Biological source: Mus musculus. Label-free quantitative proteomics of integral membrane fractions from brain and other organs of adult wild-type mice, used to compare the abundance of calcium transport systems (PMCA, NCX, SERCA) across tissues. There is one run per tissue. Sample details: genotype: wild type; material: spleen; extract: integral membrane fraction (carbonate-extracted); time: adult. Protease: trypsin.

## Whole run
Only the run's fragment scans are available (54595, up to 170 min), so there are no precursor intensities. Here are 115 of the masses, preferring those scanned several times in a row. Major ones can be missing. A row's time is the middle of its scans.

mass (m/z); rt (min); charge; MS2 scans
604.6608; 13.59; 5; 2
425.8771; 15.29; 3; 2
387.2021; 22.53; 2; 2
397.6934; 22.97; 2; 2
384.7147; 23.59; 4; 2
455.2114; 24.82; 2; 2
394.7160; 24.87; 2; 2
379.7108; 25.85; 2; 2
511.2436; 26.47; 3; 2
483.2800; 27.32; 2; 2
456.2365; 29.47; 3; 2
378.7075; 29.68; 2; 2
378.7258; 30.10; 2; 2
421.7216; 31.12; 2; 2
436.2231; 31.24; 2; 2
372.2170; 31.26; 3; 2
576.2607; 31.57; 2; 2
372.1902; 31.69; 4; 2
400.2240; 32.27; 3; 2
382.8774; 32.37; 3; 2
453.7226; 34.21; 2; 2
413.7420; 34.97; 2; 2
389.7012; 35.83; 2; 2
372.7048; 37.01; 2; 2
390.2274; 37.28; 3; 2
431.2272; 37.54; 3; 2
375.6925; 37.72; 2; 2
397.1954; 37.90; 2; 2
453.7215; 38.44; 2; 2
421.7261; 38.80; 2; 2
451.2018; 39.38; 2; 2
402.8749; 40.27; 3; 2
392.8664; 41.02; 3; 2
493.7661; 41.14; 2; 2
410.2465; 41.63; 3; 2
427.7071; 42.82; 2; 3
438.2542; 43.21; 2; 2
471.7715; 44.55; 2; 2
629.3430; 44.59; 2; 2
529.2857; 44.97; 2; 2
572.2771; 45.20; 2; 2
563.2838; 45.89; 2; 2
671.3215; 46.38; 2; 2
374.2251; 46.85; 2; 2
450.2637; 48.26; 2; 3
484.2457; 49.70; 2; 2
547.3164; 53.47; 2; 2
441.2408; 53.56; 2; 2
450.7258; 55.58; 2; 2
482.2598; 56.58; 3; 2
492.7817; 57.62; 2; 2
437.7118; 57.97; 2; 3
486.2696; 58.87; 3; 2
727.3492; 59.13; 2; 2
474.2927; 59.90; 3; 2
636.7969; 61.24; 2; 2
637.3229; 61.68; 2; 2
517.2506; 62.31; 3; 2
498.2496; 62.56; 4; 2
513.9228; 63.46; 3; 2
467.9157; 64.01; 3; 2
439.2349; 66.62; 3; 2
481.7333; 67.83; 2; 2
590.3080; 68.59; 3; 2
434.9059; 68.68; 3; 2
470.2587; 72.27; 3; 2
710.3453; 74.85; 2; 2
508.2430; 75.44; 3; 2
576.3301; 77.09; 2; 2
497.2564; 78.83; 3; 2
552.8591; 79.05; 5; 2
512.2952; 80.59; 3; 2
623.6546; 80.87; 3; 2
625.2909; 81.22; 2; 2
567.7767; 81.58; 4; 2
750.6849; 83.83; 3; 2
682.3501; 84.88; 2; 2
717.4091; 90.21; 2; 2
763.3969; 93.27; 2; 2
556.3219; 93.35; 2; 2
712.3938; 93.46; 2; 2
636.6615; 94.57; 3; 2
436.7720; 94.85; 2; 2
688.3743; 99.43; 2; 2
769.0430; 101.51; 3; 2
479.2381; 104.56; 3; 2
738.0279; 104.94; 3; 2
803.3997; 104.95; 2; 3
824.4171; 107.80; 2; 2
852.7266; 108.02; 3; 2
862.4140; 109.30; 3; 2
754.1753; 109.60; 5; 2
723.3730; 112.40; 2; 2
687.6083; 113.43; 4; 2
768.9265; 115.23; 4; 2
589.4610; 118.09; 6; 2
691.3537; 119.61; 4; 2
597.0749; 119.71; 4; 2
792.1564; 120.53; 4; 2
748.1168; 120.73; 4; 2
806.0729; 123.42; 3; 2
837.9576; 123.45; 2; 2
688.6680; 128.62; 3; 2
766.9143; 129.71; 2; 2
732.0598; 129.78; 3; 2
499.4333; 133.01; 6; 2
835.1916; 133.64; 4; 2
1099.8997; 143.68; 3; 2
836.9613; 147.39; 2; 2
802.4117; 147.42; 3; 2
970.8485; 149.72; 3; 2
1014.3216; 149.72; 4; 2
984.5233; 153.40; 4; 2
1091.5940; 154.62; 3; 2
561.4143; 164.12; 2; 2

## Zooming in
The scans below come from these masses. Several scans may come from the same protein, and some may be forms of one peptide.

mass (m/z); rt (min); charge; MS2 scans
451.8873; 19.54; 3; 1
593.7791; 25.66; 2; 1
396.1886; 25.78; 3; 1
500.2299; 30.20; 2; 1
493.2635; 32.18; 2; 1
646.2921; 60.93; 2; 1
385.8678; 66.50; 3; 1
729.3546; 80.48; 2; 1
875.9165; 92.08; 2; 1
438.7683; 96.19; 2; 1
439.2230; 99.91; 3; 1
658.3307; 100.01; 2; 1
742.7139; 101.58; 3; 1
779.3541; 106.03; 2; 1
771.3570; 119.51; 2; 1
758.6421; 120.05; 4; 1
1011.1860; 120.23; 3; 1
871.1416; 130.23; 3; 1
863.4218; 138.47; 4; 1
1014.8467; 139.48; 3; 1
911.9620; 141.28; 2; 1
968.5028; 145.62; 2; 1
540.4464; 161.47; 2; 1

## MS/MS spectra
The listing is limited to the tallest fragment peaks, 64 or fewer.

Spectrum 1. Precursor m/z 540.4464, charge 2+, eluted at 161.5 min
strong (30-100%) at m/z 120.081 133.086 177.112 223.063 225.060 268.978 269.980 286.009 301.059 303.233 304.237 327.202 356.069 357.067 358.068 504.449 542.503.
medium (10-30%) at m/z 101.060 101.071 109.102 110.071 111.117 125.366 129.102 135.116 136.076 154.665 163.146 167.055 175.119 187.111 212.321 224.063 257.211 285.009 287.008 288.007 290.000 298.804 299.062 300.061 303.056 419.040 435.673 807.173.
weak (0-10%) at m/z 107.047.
Peak annotations: none made
Call: no confident match

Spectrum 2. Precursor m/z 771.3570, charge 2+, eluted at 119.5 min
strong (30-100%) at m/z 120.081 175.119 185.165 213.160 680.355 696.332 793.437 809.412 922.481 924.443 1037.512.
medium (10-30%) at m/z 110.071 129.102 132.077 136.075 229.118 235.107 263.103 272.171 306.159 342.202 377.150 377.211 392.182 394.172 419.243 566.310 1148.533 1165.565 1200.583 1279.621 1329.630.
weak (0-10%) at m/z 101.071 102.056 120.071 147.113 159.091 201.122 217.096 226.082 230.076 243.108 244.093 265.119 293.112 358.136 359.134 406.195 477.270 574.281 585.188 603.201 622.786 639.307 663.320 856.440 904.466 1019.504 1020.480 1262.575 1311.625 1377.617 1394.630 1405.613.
Peak annotations: 175.119 -> y1 +R; 306.159 -> y2 +M; 419.243 -> y3 +L; 566.310 -> y4 +F; 680.355 -> y5 +N; 793.437 -> y6 +L; 922.481 -> y7 +E; 1037.512 -> y8 +D; 1165.565 -> y9 +Q; 1279.621 -> y10 +N; 1394.630 -> y11 +D; 263.103 -> b2 +FD; 377.150 -> b3 +N; 904.466 -> y7-H2O; 1019.504 -> y8-H2O; 1020.480 -> y8-NH3; 1148.533 -> y9-NH3; 574.281 -> y9-H2O++; 1262.575 -> y10-NH3; 1377.617 -> y11-NH3; 359.134 -> b3-H2O; 603.201 -> b5-NH3; 235.107 -> a2; 230.076 -> internal DN; 243.108 -> internal NQ; 244.093 -> internal QD; 358.136 -> internal DNQ; 101.071 -> imm(Q); 102.056 -> imm(E); 120.081 -> imm(F)
Call: FDNQDELNFLMR, probability 99%
Source protein: C-type lectin domain family 2 member D (Clec2d, Q91V08)
Likely also present: IVEYLDIGFDTTR/2 at m/z 771.40, with 213.160 -> b2; 342.202 -> b3; 639.307 -> y5; 696.332 -> y6; 809.412 -> y7; 924.443 -> y8; 1200.583 -> y10; 1329.630 -> y11

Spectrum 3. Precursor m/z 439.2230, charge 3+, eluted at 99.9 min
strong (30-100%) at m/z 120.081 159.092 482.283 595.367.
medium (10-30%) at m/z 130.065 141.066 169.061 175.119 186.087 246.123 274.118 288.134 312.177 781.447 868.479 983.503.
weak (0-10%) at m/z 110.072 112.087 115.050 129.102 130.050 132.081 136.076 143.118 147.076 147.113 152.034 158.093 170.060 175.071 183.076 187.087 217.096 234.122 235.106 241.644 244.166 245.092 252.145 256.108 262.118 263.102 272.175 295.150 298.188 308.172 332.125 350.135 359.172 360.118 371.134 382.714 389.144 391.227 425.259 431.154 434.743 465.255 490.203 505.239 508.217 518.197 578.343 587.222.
Peak annotations: 175.119 -> y1 +R; 312.177 -> y2 +H; 425.259 -> y3 +L; 482.283 -> y4 +G; 241.644 -> y4++; 595.367 -> y5 +I; 298.188 -> y5++; 781.447 -> y6 +W; 391.227 -> y6++; 868.479 -> y7 +S; 434.743 -> y7++; 983.503 -> y8 +D; 186.087 -> b2 +AN; 295.150 -> y2-NH3; 465.255 -> y4-NH3; 578.343 -> y5-NH3; 382.714 -> y6-NH3++; 169.061 -> b2-NH3; 431.154 -> b4-NH3; 158.093 -> a2; 234.122 -> internal NF-CO; 235.106 -> internal FD-CO; 246.123 -> internal SW-CO; 256.108 -> internal SW-H2O; 262.118 -> internal NF; 263.102 -> internal FD; 274.118 -> internal SW; 308.172 -> internal GLH; 332.125 -> internal FDS-H2O; 350.135 -> internal FDS; 371.134 -> internal DSW-H2O; 389.144 -> internal DSW; 110.072 -> imm(H); 112.087 -> imm(R-NH3); 120.081 -> imm(F); 159.092 -> imm(W)
Call: ANFDSWIGLHR, probability 99%
Source protein: C-type lectin domain family 2 member D (Clec2d, Q91V08) (or a close relative)

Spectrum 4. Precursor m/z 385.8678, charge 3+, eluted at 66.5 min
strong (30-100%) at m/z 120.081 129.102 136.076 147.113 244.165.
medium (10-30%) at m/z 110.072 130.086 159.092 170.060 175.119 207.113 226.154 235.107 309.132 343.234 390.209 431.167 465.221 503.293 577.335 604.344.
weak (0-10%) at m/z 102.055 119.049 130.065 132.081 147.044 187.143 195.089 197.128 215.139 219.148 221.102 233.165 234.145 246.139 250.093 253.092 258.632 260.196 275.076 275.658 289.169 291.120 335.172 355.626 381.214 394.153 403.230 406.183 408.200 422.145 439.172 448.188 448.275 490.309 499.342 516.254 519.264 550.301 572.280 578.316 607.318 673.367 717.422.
Peak annotations: 175.119 -> y1 +R; 390.209 -> y3 +SQ; 503.293 -> y4 +L; 604.344 -> y5 +T; 717.422 -> y6 +L; 439.172 -> b3 +WDH; 110.072 -> imm(H); 159.092 -> imm(W)
Call: WDHLTLSQR, probability 85%
Source protein: Metalloproteinase inhibitor 3 (Timp3, P39876)
Likely also present: NGHVGISFVPK/3 at m/z 385.55, with 147.113 -> y1; 244.165 -> y2; 309.132 -> b3; 343.234 -> y3; 408.200 -> b4; 465.221 -> b5; 577.335 -> y5

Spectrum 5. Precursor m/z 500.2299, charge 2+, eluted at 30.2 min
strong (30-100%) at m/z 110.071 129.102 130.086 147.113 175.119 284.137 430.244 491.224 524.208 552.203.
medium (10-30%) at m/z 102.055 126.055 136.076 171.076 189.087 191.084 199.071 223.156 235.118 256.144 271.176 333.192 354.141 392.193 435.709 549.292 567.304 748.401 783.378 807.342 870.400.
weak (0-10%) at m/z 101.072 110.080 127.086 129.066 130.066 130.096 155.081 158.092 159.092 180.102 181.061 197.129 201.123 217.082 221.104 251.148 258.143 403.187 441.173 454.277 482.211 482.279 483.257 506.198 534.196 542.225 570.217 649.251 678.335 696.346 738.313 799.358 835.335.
Peak annotations: 147.113 -> y1 +K; 333.192 -> y2 +W; 430.244 -> y3 +P; 567.304 -> y4 +H; 696.346 -> y5 +E; 783.378 -> y6 +S; 392.193 -> y6++; 435.709 -> y7++ +S; 217.082 -> b2 +ES; 570.217 -> b5 +SEH; 129.102 -> y1-H2O; 130.086 -> y1-NH3; 549.292 -> y4-H2O; 678.335 -> y5-H2O; 199.071 -> b2-H2O; 552.203 -> b5-H2O; 649.251 -> b6-H2O; 835.335 -> b7-H2O; 102.055 -> a1; 189.087 -> a2; 491.224 -> p-H2O++; 235.118 -> internal HP; 256.144 -> internal PW-CO; 284.137 -> internal PW; 354.141 -> internal SEH; 441.173 -> internal SSEH; 110.071 -> imm(H); 159.092 -> imm(W)
Call: ESSEHPWK, probability 99%
Source protein: C-type lectin domain family 2 member D (Clec2d, Q91V08) (or a close relative)

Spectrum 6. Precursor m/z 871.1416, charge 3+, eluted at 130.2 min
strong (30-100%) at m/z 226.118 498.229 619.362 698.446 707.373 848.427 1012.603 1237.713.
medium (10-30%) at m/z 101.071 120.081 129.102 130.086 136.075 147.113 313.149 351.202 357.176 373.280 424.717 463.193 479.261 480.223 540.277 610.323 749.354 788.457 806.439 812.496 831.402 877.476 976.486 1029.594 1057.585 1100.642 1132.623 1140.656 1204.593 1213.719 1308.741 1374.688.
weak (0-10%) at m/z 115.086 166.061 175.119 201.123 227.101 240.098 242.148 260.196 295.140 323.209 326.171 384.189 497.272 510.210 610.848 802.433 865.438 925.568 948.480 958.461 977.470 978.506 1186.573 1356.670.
Peak annotations: 147.113 -> y1 +K; 260.196 -> y2 +L; 373.280 -> y3 +L; 698.446 -> y6 +PEV; 812.496 -> y7 +N; 925.568 -> y8 +L; 1012.603 -> y9 +S; 1140.656 -> y10 +Q; 1237.713 -> y11 +P; 619.362 -> y11++; 1308.741 -> y12 +A; 1057.585 -> y20++; 498.229 -> b5; 749.354 -> b8 +PPG; 848.427 -> b9 +V; 976.486 -> b10 +Q; 1204.593 -> b12 +LD; 1374.688 -> b14 +VA; 129.102 -> y1-H2O; 130.086 -> y1-NH3; 610.848 -> y11-NH3++; 240.098 -> b2-NH3; 480.223 -> b5-H2O; 831.402 -> b9-NH3; 958.461 -> b10-H2O; 1186.573 -> b12-H2O; 1356.670 -> b14-H2O; 101.071 -> a1; 201.123 -> internal SL; 226.118 -> internal PQ; 227.101 -> internal PE; 242.148 -> internal QL; 295.140 -> internal PQS-H2O; 313.149 -> internal PQS; 326.171 -> internal PEV; 351.202 -> internal PPGV; 357.176 -> internal QLD; 384.189 -> internal APQS; 479.261 -> internal PPGVQ; 540.277 -> internal PQSLN; 610.323 -> internal PGVQLD
Call: QQGPSPPGVQLDVAPQSLNPEVLLK, probability 99%
Source protein: Bcl-2-like protein 13 (Bcl2l13, P59017)

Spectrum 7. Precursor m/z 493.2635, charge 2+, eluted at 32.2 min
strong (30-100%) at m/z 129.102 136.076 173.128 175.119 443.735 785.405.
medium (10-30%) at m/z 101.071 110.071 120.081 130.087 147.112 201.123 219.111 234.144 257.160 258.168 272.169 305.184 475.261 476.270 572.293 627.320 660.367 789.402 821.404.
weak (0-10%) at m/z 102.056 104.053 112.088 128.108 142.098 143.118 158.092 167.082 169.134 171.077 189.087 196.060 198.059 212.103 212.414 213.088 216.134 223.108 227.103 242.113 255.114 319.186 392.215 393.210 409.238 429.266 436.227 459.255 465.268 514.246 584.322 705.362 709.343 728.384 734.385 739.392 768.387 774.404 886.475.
Peak annotations: 175.119 -> y1 +R; 272.169 -> y2 +P; 572.293 -> y4 +YH; 728.384 -> y6 +GV; 785.405 -> y7 +G; 393.210 -> y7++; 201.123 -> b2 +TV; 158.092 -> y1-NH3; 173.128 -> a2; 110.071 -> imm(H); 112.088 -> imm(R-NH3); 136.076 -> imm(Y)
Call: TVGGVYHPR, probability 99%
Source protein: Glutathione S-transferase 3, mitochondrial (Mgst3, Q9CPU4)

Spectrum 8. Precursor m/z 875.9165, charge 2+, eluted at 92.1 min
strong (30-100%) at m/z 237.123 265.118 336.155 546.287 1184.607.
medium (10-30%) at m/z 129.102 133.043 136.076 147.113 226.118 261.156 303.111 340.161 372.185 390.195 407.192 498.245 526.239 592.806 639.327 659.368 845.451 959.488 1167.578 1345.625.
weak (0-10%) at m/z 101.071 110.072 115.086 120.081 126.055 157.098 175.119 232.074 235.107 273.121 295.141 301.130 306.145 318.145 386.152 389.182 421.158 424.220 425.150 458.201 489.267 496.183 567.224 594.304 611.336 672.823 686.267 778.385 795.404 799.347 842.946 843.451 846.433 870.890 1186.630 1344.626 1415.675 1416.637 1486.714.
Peak annotations: 147.113 -> y1 +K; 261.156 -> y2 +N; 390.195 -> y3 +E; 489.267 -> y4 +V; 546.287 -> y5 +G; 659.368 -> y6 +I; 845.451 -> y7 +W; 959.488 -> y8 +N; 1184.607 -> y10 +PQ; 592.806 -> y10++; 1344.626 -> y11 +C(cam); 672.823 -> y11++; 1415.675 -> y12 +A; 1486.714 -> y13 +A; 265.118 -> b2 +TY; 336.155 -> b3 +A; 407.192 -> b4 +A; 567.224 -> b5 +C(cam); 129.102 -> y1-H2O; 372.185 -> y3-H2O; 1167.578 -> y10-NH3; 318.145 -> b3-H2O; 389.182 -> b4-H2O; 237.123 -> a2; 157.098 -> internal GV; 226.118 -> internal PQ; 232.074 -> internal AC(cam); 235.107 -> internal YA; 301.130 -> internal NW; 303.111 -> internal AAC(cam); 306.145 -> internal YAA; 340.161 -> internal PQN; 386.152 -> internal C(cam)PQ; 526.239 -> internal PQNW; 639.327 -> internal PQNWI; 101.071 -> imm(Q); 133.043 -> imm(C(cam)); 136.076 -> imm(Y); 1345.625 -> y11 isotope
Call: TYAAC(cam)PQNWIGVENK, probability 99%
Source protein: C-type lectin domain family 2 member D (Clec2d, Q91V08)

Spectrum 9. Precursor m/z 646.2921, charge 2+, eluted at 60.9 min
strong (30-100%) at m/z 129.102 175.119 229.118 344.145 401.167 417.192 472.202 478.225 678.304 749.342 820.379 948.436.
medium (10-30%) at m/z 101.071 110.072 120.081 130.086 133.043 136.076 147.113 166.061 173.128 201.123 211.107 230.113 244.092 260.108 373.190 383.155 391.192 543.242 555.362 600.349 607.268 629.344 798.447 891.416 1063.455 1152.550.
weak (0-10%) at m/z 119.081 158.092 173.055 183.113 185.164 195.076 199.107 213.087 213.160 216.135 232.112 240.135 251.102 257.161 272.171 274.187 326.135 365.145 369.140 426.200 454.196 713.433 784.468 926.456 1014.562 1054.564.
Peak annotations: none made
Call: unidentified

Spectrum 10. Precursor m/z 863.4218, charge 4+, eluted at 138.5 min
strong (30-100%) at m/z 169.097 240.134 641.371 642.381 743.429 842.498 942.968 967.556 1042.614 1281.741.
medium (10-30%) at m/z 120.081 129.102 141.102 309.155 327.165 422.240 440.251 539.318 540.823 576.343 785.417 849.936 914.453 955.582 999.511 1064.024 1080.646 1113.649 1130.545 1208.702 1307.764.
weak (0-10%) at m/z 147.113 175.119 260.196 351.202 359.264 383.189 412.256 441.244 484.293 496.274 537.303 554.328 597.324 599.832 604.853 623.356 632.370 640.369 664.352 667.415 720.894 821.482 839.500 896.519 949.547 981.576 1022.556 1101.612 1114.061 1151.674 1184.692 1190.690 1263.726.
Peak annotations: 175.119 -> y1 +R; 599.832 -> y11++; 664.352 -> y12++ +E; 720.894 -> y13++ +L; 785.417 -> y14++ +E; 849.936 -> y15++ +E; 914.453 -> y16++ +E; 942.968 -> y17++ +G; 999.511 -> y18++ +L; 1064.024 -> y19++ +E; 120.081 -> imm(F)
Call: AEKTS(ph)PTPSVFVELGEEELEAVTARPEAVER, probability 65% / AEKTSPT(ph)PSVFVELGEEELEAVTARPEAVER, probability 10% / AEKT(ph)SPTPSVFVELGEEELEAVTARPEAVER, probability 5% / AEKTSPTPS(ph)VFVELGEEELEAVTARPEAVER, probability 5%
Source protein: Bcl-2-like protein 13 (Bcl2l13, P59017)

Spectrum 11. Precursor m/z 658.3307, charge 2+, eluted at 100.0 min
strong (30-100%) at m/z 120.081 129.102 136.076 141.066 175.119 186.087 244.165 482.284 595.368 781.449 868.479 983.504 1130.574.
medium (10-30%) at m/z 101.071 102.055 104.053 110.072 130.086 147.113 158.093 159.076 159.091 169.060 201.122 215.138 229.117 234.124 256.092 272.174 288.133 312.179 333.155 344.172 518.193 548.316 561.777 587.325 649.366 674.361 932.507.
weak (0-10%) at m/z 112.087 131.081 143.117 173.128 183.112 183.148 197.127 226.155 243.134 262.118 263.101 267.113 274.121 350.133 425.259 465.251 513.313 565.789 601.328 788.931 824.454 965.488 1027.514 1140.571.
The same neutral mass as scan 3, in a different charge state and at about the same time. Recurring here: that scan's y1, y2, y3, y4, y5, y6, y7 and y8.
Peak annotations: 175.119 -> y1 +R; 312.179 -> y2 +H; 425.259 -> y3 +L; 482.284 -> y4 +G; 595.368 -> y5 +I; 781.449 -> y6 +W; 868.479 -> y7 +S; 983.504 -> y8 +D; 1130.574 -> y9 +F; 565.789 -> y9++; 186.087 -> b2 +AN; 333.155 -> b3 +F; 965.488 -> y8-H2O; 169.060 -> b2-NH3; 518.193 -> b5-NH3; 158.093 -> a2; 234.124 -> internal NF-CO; 262.118 -> internal NF; 263.101 -> internal FD; 274.121 -> internal SW; 350.133 -> internal FDS; 110.072 -> imm(H); 112.087 -> imm(R-NH3); 120.081 -> imm(F); 159.091 -> imm(W)
Call: ANFDSWIGLHR, probability 99%
Source protein: C-type lectin domain family 2 member D (Clec2d, Q91V08) (or a close relative)

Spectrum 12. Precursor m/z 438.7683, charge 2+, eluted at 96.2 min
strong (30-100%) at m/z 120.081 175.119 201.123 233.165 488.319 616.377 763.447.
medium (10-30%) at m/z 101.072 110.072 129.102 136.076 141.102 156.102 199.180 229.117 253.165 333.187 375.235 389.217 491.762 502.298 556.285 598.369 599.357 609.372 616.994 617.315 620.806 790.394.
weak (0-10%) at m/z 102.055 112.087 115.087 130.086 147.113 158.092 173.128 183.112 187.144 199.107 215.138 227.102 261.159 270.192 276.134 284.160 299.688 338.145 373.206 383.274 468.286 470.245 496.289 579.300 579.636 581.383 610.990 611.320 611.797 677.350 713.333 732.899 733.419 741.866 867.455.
Peak annotations: 175.119 -> y1 +R; 375.235 -> y3 +SL; 488.319 -> y4 +L; 616.377 -> y5 +Q; 763.447 -> y6 +F; 261.159 -> b2 +IF; 389.217 -> b3 +Q; 502.298 -> b4 +L; 158.092 -> y1-NH3; 270.192 -> y2-H2O; 598.369 -> y5-H2O; 599.357 -> y5-NH3; 299.688 -> y5-H2O++; 233.165 -> a2; 173.128 -> internal LS-CO; 183.112 -> internal LS-H2O; 201.123 -> internal LS; 276.134 -> internal FQ; 101.072 -> imm(Q); 112.087 -> imm(R-NH3); 120.081 -> imm(F)
Call: IFQLSLR, probability 99%
Source protein: MHC class I cell surface glycoprotein (H2-T24, Q31129)

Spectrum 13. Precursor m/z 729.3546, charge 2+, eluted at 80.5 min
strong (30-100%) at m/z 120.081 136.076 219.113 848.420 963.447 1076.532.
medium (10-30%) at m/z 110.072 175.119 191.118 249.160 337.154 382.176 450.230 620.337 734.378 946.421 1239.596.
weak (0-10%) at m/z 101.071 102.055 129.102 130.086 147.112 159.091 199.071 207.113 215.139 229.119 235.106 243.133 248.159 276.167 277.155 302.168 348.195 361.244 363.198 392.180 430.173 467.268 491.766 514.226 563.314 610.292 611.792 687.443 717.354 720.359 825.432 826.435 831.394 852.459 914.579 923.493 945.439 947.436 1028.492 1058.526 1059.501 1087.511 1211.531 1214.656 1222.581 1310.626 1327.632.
Peak annotations: 175.119 -> y1 +R; 276.167 -> y2 +T; 363.198 -> y3 +S; 450.230 -> y4 +S; 563.314 -> y5 +I; 620.337 -> y6 +G; 734.378 -> y7 +N; 848.420 -> y8 +N; 963.447 -> y9 +N(deam); 1076.532 -> y10 +L; 1239.596 -> y11 +Y; 1310.626 -> y12 +A; 219.113 -> b2 +FA; 382.176 -> b3 +Y; 610.292 -> b5 +LN(deam); 717.354 -> y7-NH3; 831.394 -> y8-NH3; 945.439 -> y9-H2O; 946.421 -> y9-NH3; 1058.526 -> y10-H2O; 1059.501 -> y10-NH3; 611.792 -> y11-NH3++; 191.118 -> a2; 207.113 -> internal AY-CO; 229.119 -> internal LN(deam); 235.106 -> internal AY; 249.160 -> internal YL-CO; 277.155 -> internal YL; 392.180 -> internal YLN(deam); 120.081 -> imm(F); 136.076 -> imm(Y)
Call: FAYLN(deam)NNGISSTR, probability 99%
Source protein: C-type lectin domain family 2 member D (Clec2d, Q91V08)

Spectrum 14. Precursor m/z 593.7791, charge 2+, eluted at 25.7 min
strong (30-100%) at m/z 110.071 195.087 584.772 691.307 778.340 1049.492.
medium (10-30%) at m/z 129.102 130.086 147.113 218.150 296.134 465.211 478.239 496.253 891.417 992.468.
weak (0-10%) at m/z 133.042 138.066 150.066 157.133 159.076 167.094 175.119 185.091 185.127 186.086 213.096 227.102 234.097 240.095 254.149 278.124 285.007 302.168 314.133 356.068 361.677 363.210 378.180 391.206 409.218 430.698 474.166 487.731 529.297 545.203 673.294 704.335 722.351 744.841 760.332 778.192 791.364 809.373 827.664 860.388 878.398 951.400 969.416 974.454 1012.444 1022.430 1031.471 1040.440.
Peak annotations: 147.113 -> y1 +K; 218.150 -> y2 +A; 378.180 -> y3 +C(cam); 465.211 -> y4 +S; 691.307 -> y6 +PE; 778.340 -> y7 +S; 891.417 -> y8 +I; 992.468 -> y9 +T; 1049.492 -> y10 +G; 195.087 -> b2 +HG; 296.134 -> b3 +T; 409.218 -> b4 +I; 496.253 -> b5 +S; 722.351 -> b7 +PE; 361.677 -> b7++; 809.373 -> b8 +S; 969.416 -> b9 +C(cam); 1040.440 -> b10 +A; 129.102 -> y1-H2O; 130.086 -> y1-NH3; 673.294 -> y6-H2O; 760.332 -> y7-H2O; 974.454 -> y9-H2O; 487.731 -> y9-H2O++; 1031.471 -> y10-H2O; 278.124 -> b3-H2O; 391.206 -> b4-H2O; 478.239 -> b5-H2O; 704.335 -> b7-H2O; 791.364 -> b8-H2O; 951.400 -> b9-H2O; 1022.430 -> b10-H2O; 167.094 -> a2; 1012.444 -> a10; 584.772 -> p-H2O++; 159.076 -> internal GT; 185.091 -> internal SP; 227.102 -> internal PE; 314.133 -> internal SPE; 474.166 -> internal PESC(cam); 545.203 -> internal PESC(cam)A; 110.071 -> imm(H); 133.042 -> imm(C(cam))
Call: HGTISPESC(cam)AK, probability 99%
Source protein: C-type lectin domain family 2 member D (Clec2d, Q91V08)

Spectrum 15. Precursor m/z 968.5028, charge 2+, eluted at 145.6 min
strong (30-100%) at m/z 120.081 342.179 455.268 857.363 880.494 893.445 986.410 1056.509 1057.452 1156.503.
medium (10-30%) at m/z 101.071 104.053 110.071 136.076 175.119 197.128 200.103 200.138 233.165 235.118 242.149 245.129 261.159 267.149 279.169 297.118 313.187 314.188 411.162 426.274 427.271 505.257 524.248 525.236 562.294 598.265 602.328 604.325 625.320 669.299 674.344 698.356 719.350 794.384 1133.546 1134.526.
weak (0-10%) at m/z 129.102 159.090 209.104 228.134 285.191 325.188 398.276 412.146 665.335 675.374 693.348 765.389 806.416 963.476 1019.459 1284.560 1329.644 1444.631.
Peak annotations: 279.169 -> y2 +FL; 880.494 -> y7; 209.104 -> b2 +AH; 665.335 -> b6; 794.384 -> b7 +E; 893.445 -> b8 +V; 1056.509 -> b9 +Y; 261.159 -> y2-H2O; 342.179 -> internal PPF; 455.268 -> internal PPFL; 101.071 -> imm(Q); 110.071 -> imm(H); 120.081 -> imm(F); 136.076 -> imm(Y)
Call: AHQNTLEVYPPFLFFL, probability 85%
Source protein: Glutathione S-transferase 3, mitochondrial (Mgst3, Q9CPU4)

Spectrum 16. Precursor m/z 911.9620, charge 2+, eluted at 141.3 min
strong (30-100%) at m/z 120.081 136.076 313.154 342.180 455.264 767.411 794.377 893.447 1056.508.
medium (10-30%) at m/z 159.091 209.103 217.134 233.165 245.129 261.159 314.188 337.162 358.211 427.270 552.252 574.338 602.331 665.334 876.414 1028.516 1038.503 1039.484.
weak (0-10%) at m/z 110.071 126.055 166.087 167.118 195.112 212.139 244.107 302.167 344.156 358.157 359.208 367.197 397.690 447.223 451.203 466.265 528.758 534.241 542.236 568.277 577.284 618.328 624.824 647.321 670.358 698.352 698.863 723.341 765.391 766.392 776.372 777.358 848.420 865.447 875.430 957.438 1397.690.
Against scan 15, the neutral mass is about 113.08 Da lighter. Recurring here: that scan's b2, b6, b7, b8 and b9. Shifted by that mass: scan 15's y2 to 166.087 (y1 here), y7 to 767.411 (y6 here).
Peak annotations: 166.087 -> y1 +F; 313.154 -> y2 +F; 670.358 -> y5 +PFL; 767.411 -> y6 +P; 209.103 -> b2 +AH; 337.162 -> b3 +Q; 451.203 -> b4 +N; 552.252 -> b5 +T; 665.334 -> b6 +L; 794.377 -> b7 +E; 397.690 -> b7++; 893.447 -> b8 +V; 447.223 -> b8++; 1056.508 -> b9 +Y; 528.758 -> b9++; 577.284 -> b10++ +P; 1397.690 -> b12 +PF; 534.241 -> b5-H2O; 647.321 -> b6-H2O; 776.372 -> b7-H2O; 777.358 -> b7-NH3; 875.430 -> b8-H2O; 876.414 -> b8-NH3; 1038.503 -> b9-H2O; 1039.484 -> b9-NH3; 568.277 -> b10-H2O++; 865.447 -> a8; 1028.516 -> a9; 167.118 -> internal PP-CO; 195.112 -> internal PP; 217.134 -> internal PF-CO; 233.165 -> internal FL-CO; 245.129 -> internal PF; 261.159 -> internal FL; 342.180 -> internal PPF; 344.156 -> internal QNT; 358.211 -> internal PFL; 455.264 -> internal PPFL; 602.331 -> internal PPFLF; 110.071 -> imm(H); 120.081 -> imm(F); 136.076 -> imm(Y)
Call: AHQNTLEVYPPFLFF, probability 99%
Source protein: Glutathione S-transferase 3, mitochondrial (Mgst3, Q9CPU4)

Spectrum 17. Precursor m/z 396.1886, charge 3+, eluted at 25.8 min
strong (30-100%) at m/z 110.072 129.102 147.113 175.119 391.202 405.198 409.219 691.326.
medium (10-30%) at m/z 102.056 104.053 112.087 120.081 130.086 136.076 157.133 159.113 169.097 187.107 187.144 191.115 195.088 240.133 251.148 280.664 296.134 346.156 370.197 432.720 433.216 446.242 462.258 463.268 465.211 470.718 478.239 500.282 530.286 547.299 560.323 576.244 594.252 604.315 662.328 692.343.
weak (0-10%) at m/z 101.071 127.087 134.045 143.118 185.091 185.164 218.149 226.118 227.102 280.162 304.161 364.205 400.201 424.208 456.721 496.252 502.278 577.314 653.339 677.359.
Same neutral mass as scan 14, at another charge and at about the same time. The peaks in common include scan 14's b2, b3, b4, b5, y1, y2 and y4.
Peak annotations: 147.113 -> y1 +K; 218.149 -> y2 +A; 465.211 -> y4 +SC(cam); 594.252 -> y5 +E; 346.156 -> y6++ +P; 195.088 -> b2 +HG; 296.134 -> b3 +T; 409.219 -> b4 +I; 496.252 -> b5 +S; 405.198 -> b8++ +PES; 129.102 -> y1-H2O; 130.086 -> y1-NH3; 576.244 -> y5-H2O; 391.202 -> b4-H2O; 478.239 -> b5-H2O; 102.056 -> imm(E); 110.072 -> imm(H)
Call: HGTISPESC(cam)AK, probability 99%
Source protein: C-type lectin domain family 2 member D (Clec2d, Q91V08)

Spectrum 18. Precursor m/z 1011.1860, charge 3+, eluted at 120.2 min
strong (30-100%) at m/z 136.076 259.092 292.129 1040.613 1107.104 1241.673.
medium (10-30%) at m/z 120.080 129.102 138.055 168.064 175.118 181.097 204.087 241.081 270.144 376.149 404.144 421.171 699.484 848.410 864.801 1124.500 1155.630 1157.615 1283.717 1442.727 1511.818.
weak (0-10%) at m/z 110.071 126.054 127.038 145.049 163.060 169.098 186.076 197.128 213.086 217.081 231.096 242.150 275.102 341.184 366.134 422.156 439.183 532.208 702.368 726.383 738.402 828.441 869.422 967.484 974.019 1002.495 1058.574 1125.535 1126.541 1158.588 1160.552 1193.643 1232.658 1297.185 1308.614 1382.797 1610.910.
Peak annotations: 175.118 -> y1 +R; 699.484 -> y6; 1040.613 -> y9 +PED; 1155.630 -> y10 +D; 1283.717 -> y11 +K; 1382.797 -> y12 +V; 1511.818 -> y13 +E; 1610.910 -> y14 +V; 1058.574 -> y19++; 1107.104 -> y20++ +P; 1157.615 -> y21++ +T; 1241.673 -> y23++ +PA; 259.092 -> b2 +EE; 422.156 -> b3 +Y; 1232.658 -> y23-H2O++; 1297.185 -> y24-NH3++; 1442.727 -> y26-H2O++; 241.081 -> b2-H2O; 404.144 -> b3-H2O; 532.208 -> b4-H2O; 1125.535 -> b11-H2O; 231.096 -> a2; 169.098 -> internal PA; 213.086 -> internal DP; 270.144 -> internal PAT; 292.129 -> internal YQ; 341.184 -> internal KDP; 421.171 -> internal EYQ; 120.080 -> imm(F); 136.076 -> imm(Y); 1126.541 -> b11-H2O isotope
Call: EEYQPATPGLGMFVEVKDPEDKVILAR, probability 99%
Source protein: Transmembrane emp24 domain-containing protein 9 (Tmed9, Q99KF1)

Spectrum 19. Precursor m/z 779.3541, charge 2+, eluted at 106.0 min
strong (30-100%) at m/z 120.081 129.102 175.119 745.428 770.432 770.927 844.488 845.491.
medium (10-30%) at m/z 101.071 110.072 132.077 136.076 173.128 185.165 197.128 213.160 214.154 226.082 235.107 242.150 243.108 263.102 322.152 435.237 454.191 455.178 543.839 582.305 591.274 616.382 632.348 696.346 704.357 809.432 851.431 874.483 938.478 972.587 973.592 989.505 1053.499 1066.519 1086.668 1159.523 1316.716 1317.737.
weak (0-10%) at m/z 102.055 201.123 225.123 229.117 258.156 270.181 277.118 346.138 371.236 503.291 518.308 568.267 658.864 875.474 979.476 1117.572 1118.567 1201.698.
Against scan 2, the neutral mass is about 15.99 Da heavier. Recurring here: that scan's b2 and y1. Moved by the same mass: scan 2's y2 to 322.152, y3 to 435.237, y4 to 582.305, y5 to 696.346, y6 to 809.432.
Peak annotations: 175.119 -> y1 +R; 322.152 -> y2 +M(ox); 435.237 -> y3 +L; 582.305 -> y4 +F; 696.346 -> y5 +N; 809.432 -> y6 +L; 938.478 -> y7 +E; 1053.499 -> y8 +D; 263.102 -> b2 +FD; 258.156 -> y2-CH4SO; 371.236 -> y3-CH4SO; 518.308 -> y4-CH4SO; 632.348 -> y5-CH4SO; 745.428 -> y6-CH4SO; 989.505 -> y8-CH4SO; 235.107 -> a2; 101.071 -> imm(Q); 102.055 -> imm(E); 120.081 -> imm(F)
Call: FDNQDELNFLM(ox)R, probability 99%
Source protein: C-type lectin domain family 2 member D (Clec2d, Q91V08)

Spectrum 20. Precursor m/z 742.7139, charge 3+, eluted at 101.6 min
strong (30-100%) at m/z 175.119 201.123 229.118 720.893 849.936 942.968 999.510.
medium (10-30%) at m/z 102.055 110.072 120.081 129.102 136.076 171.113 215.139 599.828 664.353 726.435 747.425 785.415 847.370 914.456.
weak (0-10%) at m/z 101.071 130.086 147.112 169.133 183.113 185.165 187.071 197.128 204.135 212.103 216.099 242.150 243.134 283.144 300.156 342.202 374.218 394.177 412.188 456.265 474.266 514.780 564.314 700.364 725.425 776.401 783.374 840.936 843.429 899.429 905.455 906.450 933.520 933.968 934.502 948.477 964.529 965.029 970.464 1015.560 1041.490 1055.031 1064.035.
Peak annotations: 175.119 -> y1 +R; 474.266 -> y4 +AVE; 700.364 -> y6 +PE; 514.780 -> y9++ +TAR; 564.314 -> y10++ +V; 599.828 -> y11++ +A; 664.353 -> y12++ +E; 720.893 -> y13++ +L; 785.415 -> y14++ +E; 849.936 -> y15++ +E; 914.456 -> y16++ +E; 942.968 -> y17++ +G; 999.510 -> y18++ +L; 1064.035 -> y19++ +E; 229.118 -> b2 +VE; 342.202 -> b3 +L; 899.429 -> b8; 776.401 -> y14-H2O++; 840.936 -> y15-H2O++; 905.455 -> y16-H2O++; 933.968 -> y17-H2O++; 1055.031 -> y19-H2O++; 201.123 -> a2; 171.113 -> internal LG; 187.071 -> internal GE; 215.139 -> internal EL-CO; 243.134 -> internal EL; 300.156 -> internal ELG; 102.055 -> imm(E)
Call: VELGEEELEAVTARPEAVER, probability 99%
Source protein: Bcl-2-like protein 13 (Bcl2l13, P59017)

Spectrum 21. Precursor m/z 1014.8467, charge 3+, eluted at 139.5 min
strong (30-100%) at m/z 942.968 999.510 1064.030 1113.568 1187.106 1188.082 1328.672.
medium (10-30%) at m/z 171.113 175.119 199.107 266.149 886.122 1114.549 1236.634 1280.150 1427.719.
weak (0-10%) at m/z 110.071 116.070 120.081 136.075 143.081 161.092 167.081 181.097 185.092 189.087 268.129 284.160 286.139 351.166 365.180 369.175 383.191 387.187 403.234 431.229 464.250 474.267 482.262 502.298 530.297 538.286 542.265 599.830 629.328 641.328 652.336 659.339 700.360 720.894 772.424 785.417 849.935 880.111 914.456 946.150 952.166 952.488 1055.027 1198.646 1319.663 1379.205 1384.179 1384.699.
Against scan 20, this peptide measures about 816.40 Da heavier. Recurring here: scan 20's y11++, y13++, y14++, y15++, y16++, y17++, y18++ and y19++.
Peak annotations: 175.119 -> y1 +R; 474.267 -> y4 +AVE; 700.360 -> y6 +PE; 464.250 -> y8++ +AR; 1198.646 -> y11 +AVT; 599.830 -> y11++; 720.894 -> y13++ +LE; 785.417 -> y14++ +E; 849.935 -> y15++ +E; 914.456 -> y16++ +E; 942.968 -> y17++ +G; 999.510 -> y18++ +L; 1064.030 -> y19++ +E; 1113.568 -> y20++ +V; 1187.106 -> y21++ +F; 1236.634 -> y22++ +V; 1280.150 -> y23++ +S; 1328.672 -> y24++ +P; 1379.205 -> y25++ +T; 1427.719 -> y26++ +P; 189.087 -> b2 +TS; 286.139 -> b3 +P; 387.187 -> b4 +T; 1055.027 -> y19-H2O++; 1319.663 -> y24-H2O++; 268.129 -> b3-H2O; 369.175 -> b4-H2O; 161.092 -> a2; 167.081 -> internal SP-H2O; 171.113 -> internal LG; 181.097 -> internal PT-H2O; 185.092 -> internal SP; 199.107 -> internal PT; 266.149 -> internal PSV-H2O; 284.160 -> internal PSV; 383.191 -> internal SPTP; 431.229 -> internal PSVF; 482.262 -> internal PTPSV; 530.297 -> internal PSVFV; 629.328 -> internal PTPSVF; 659.339 -> internal PSVFVE; 120.081 -> imm(F)
Call: TSPTPSVFVELGEEELEAVTARPEAVER, probability 99%
Source protein: Bcl-2-like protein 13 (Bcl2l13, P59017)

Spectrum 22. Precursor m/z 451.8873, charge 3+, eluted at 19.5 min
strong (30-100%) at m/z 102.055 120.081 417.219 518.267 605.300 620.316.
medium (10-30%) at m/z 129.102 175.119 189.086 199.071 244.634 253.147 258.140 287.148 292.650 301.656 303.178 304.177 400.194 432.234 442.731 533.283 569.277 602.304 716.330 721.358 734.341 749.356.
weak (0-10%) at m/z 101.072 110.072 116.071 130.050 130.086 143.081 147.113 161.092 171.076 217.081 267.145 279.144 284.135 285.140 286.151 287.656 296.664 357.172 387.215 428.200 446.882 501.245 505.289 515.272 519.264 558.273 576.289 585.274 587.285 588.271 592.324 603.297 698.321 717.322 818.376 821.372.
Peak annotations: 175.119 -> y1 +R; 303.178 -> y2 +Q; 417.219 -> y3 +N; 518.267 -> y4 +T; 605.300 -> y5 +S; 734.341 -> y6 +E; 821.372 -> y7 +S; 304.177 -> b2 +FR; 432.234 -> b3 +Q; 533.283 -> b4 +T; 267.145 -> b4++; 620.316 -> b5 +S; 749.356 -> b6 +E; 286.151 -> y2-NH3; 400.194 -> y3-NH3; 501.245 -> y4-NH3; 587.285 -> y5-H2O; 588.271 -> y5-NH3; 716.330 -> y6-H2O; 717.322 -> y6-NH3; 287.148 -> b2-NH3; 515.272 -> b4-H2O; 258.140 -> b4-H2O++; 602.304 -> b5-H2O; 301.656 -> b5-H2O++; 818.376 -> b7-H2O; 505.289 -> a4; 721.358 -> a6; 161.092 -> internal TS-CO; 171.076 -> internal TS-H2O; 189.086 -> internal TS; 199.071 -> internal SE-H2O; 217.081 -> internal SE; 101.072 -> imm(Q); 102.055 -> imm(E); 120.081 -> imm(F)
Call: FRQTSESTNQR, probability 99%
Source protein: Transmembrane emp24 domain-containing protein 9 (Tmed9, Q99KF1)

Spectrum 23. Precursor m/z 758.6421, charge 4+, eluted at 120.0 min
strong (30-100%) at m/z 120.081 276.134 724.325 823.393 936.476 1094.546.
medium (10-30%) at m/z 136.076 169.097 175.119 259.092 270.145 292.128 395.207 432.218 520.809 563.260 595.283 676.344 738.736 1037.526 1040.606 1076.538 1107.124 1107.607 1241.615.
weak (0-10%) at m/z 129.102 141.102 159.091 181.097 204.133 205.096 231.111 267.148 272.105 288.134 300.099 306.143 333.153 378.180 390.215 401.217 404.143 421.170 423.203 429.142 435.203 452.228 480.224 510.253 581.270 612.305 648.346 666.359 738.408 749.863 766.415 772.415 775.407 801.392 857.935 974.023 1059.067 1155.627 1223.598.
Same neutral mass as scan 18, at another charge and at about the same time. The peaks in common include that scan's b2, y1, y9, y10 and y20++.
Peak annotations: 175.119 -> y1 +R; 1040.606 -> y9; 520.809 -> y9++; 1155.627 -> y10 +D; 1107.124 -> y20++; 738.408 -> y20+++; 259.092 -> b2 +EE; 404.143 -> b3-H2O; 120.081 -> imm(F); 136.076 -> imm(Y); 738.736 -> y20+++ isotope
Call: EEYQPATPGLGMFVEVKDPEDKVILAR, probability 60%
Source protein: Transmembrane emp24 domain-containing protein 9 (Tmed9, Q99KF1), if the peptide is right
Likely also present: AGFFGTIVEYGAER/2 at m/z 758.88, with 276.134 -> b3; 423.203 -> b4; 432.218 -> y4; 480.224 -> b5; 581.270 -> b6; 595.283 -> y5; 724.325 -> y6; 823.393 -> y7; 936.476 -> y8; 1037.526 -> y9; 1094.546 -> y10; 1241.615 -> y11

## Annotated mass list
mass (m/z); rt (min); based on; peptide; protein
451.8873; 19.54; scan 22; FRQTSESTNQR; Tmed9
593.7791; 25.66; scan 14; HGTISPESC(cam)AK; Clec2d
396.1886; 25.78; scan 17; HGTISPESC(cam)AK; Clec2d
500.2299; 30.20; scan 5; ESSEHPWK; Clec2d (or a close relative)
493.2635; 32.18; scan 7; TVGGVYHPR; Mgst3
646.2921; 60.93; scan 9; unknown; -
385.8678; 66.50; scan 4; WDHLTLSQR; Timp3
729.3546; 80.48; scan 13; FAYLN(deam)NNGISSTR; Clec2d
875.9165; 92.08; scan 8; TYAAC(cam)PQNWIGVENK; Clec2d
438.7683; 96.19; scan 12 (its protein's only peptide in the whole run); IFQLSLR; H2-T24 (rests on one peptide)
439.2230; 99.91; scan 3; ANFDSWIGLHR; Clec2d (or a close relative)
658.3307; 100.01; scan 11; ANFDSWIGLHR; Clec2d (or a close relative)
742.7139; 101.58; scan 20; VELGEEELEAVTARPEAVER; Bcl2l13
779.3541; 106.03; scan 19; FDNQDELNFLM(ox)R; Clec2d
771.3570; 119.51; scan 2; FDNQDELNFLMR; Clec2d
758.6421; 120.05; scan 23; EEYQPATPGLGMFVEVKDPEDKVILAR (uncertain); Tmed9, if the peptide is right
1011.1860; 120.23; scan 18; EEYQPATPGLGMFVEVKDPEDKVILAR; Tmed9
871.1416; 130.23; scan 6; QQGPSPPGVQLDVAPQSLNPEVLLK; Bcl2l13
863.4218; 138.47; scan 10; AEKTS(ph)PTPSVFVELGEEELEAVTARPEAVER (site uncertain); Bcl2l13
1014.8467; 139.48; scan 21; TSPTPSVFVELGEEELEAVTARPEAVER; Bcl2l13
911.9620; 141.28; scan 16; AHQNTLEVYPPFLFF; Mgst3
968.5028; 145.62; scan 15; AHQNTLEVYPPFLFFL; Mgst3
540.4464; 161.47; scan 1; unknown; -

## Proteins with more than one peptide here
- Scans 2, 3, 5, 8, 11, 13, 14, 17 and 19: 6 peptides of C-type lectin domain family 2 member D (Clec2d, Q91V08). These scans cover residues 31-41, 76-90, 118-129, 132-150 and 169-181 of its 207 residues. 2 of the peptides could also come from a close relative.
- Scans 6, 10, 20 and 21: 4 peptides of Bcl-2-like protein 13 (Bcl2l13, P59017). These scans cover residues 31-55 and 339-369 of its 434 residues.
- Scans 7, 15 and 16: 3 peptides of Glutathione S-transferase 3, mitochondrial (Mgst3, Q9CPU4). These scans cover residues 60-84 of its 153 residues.
- Scans 18 and 22: 2 peptides of Transmembrane emp24 domain-containing protein 9 (Tmed9, Q99KF1). These scans cover residues 74-100 and 192-202 of its 235 residues. Scan 23 may belong here too.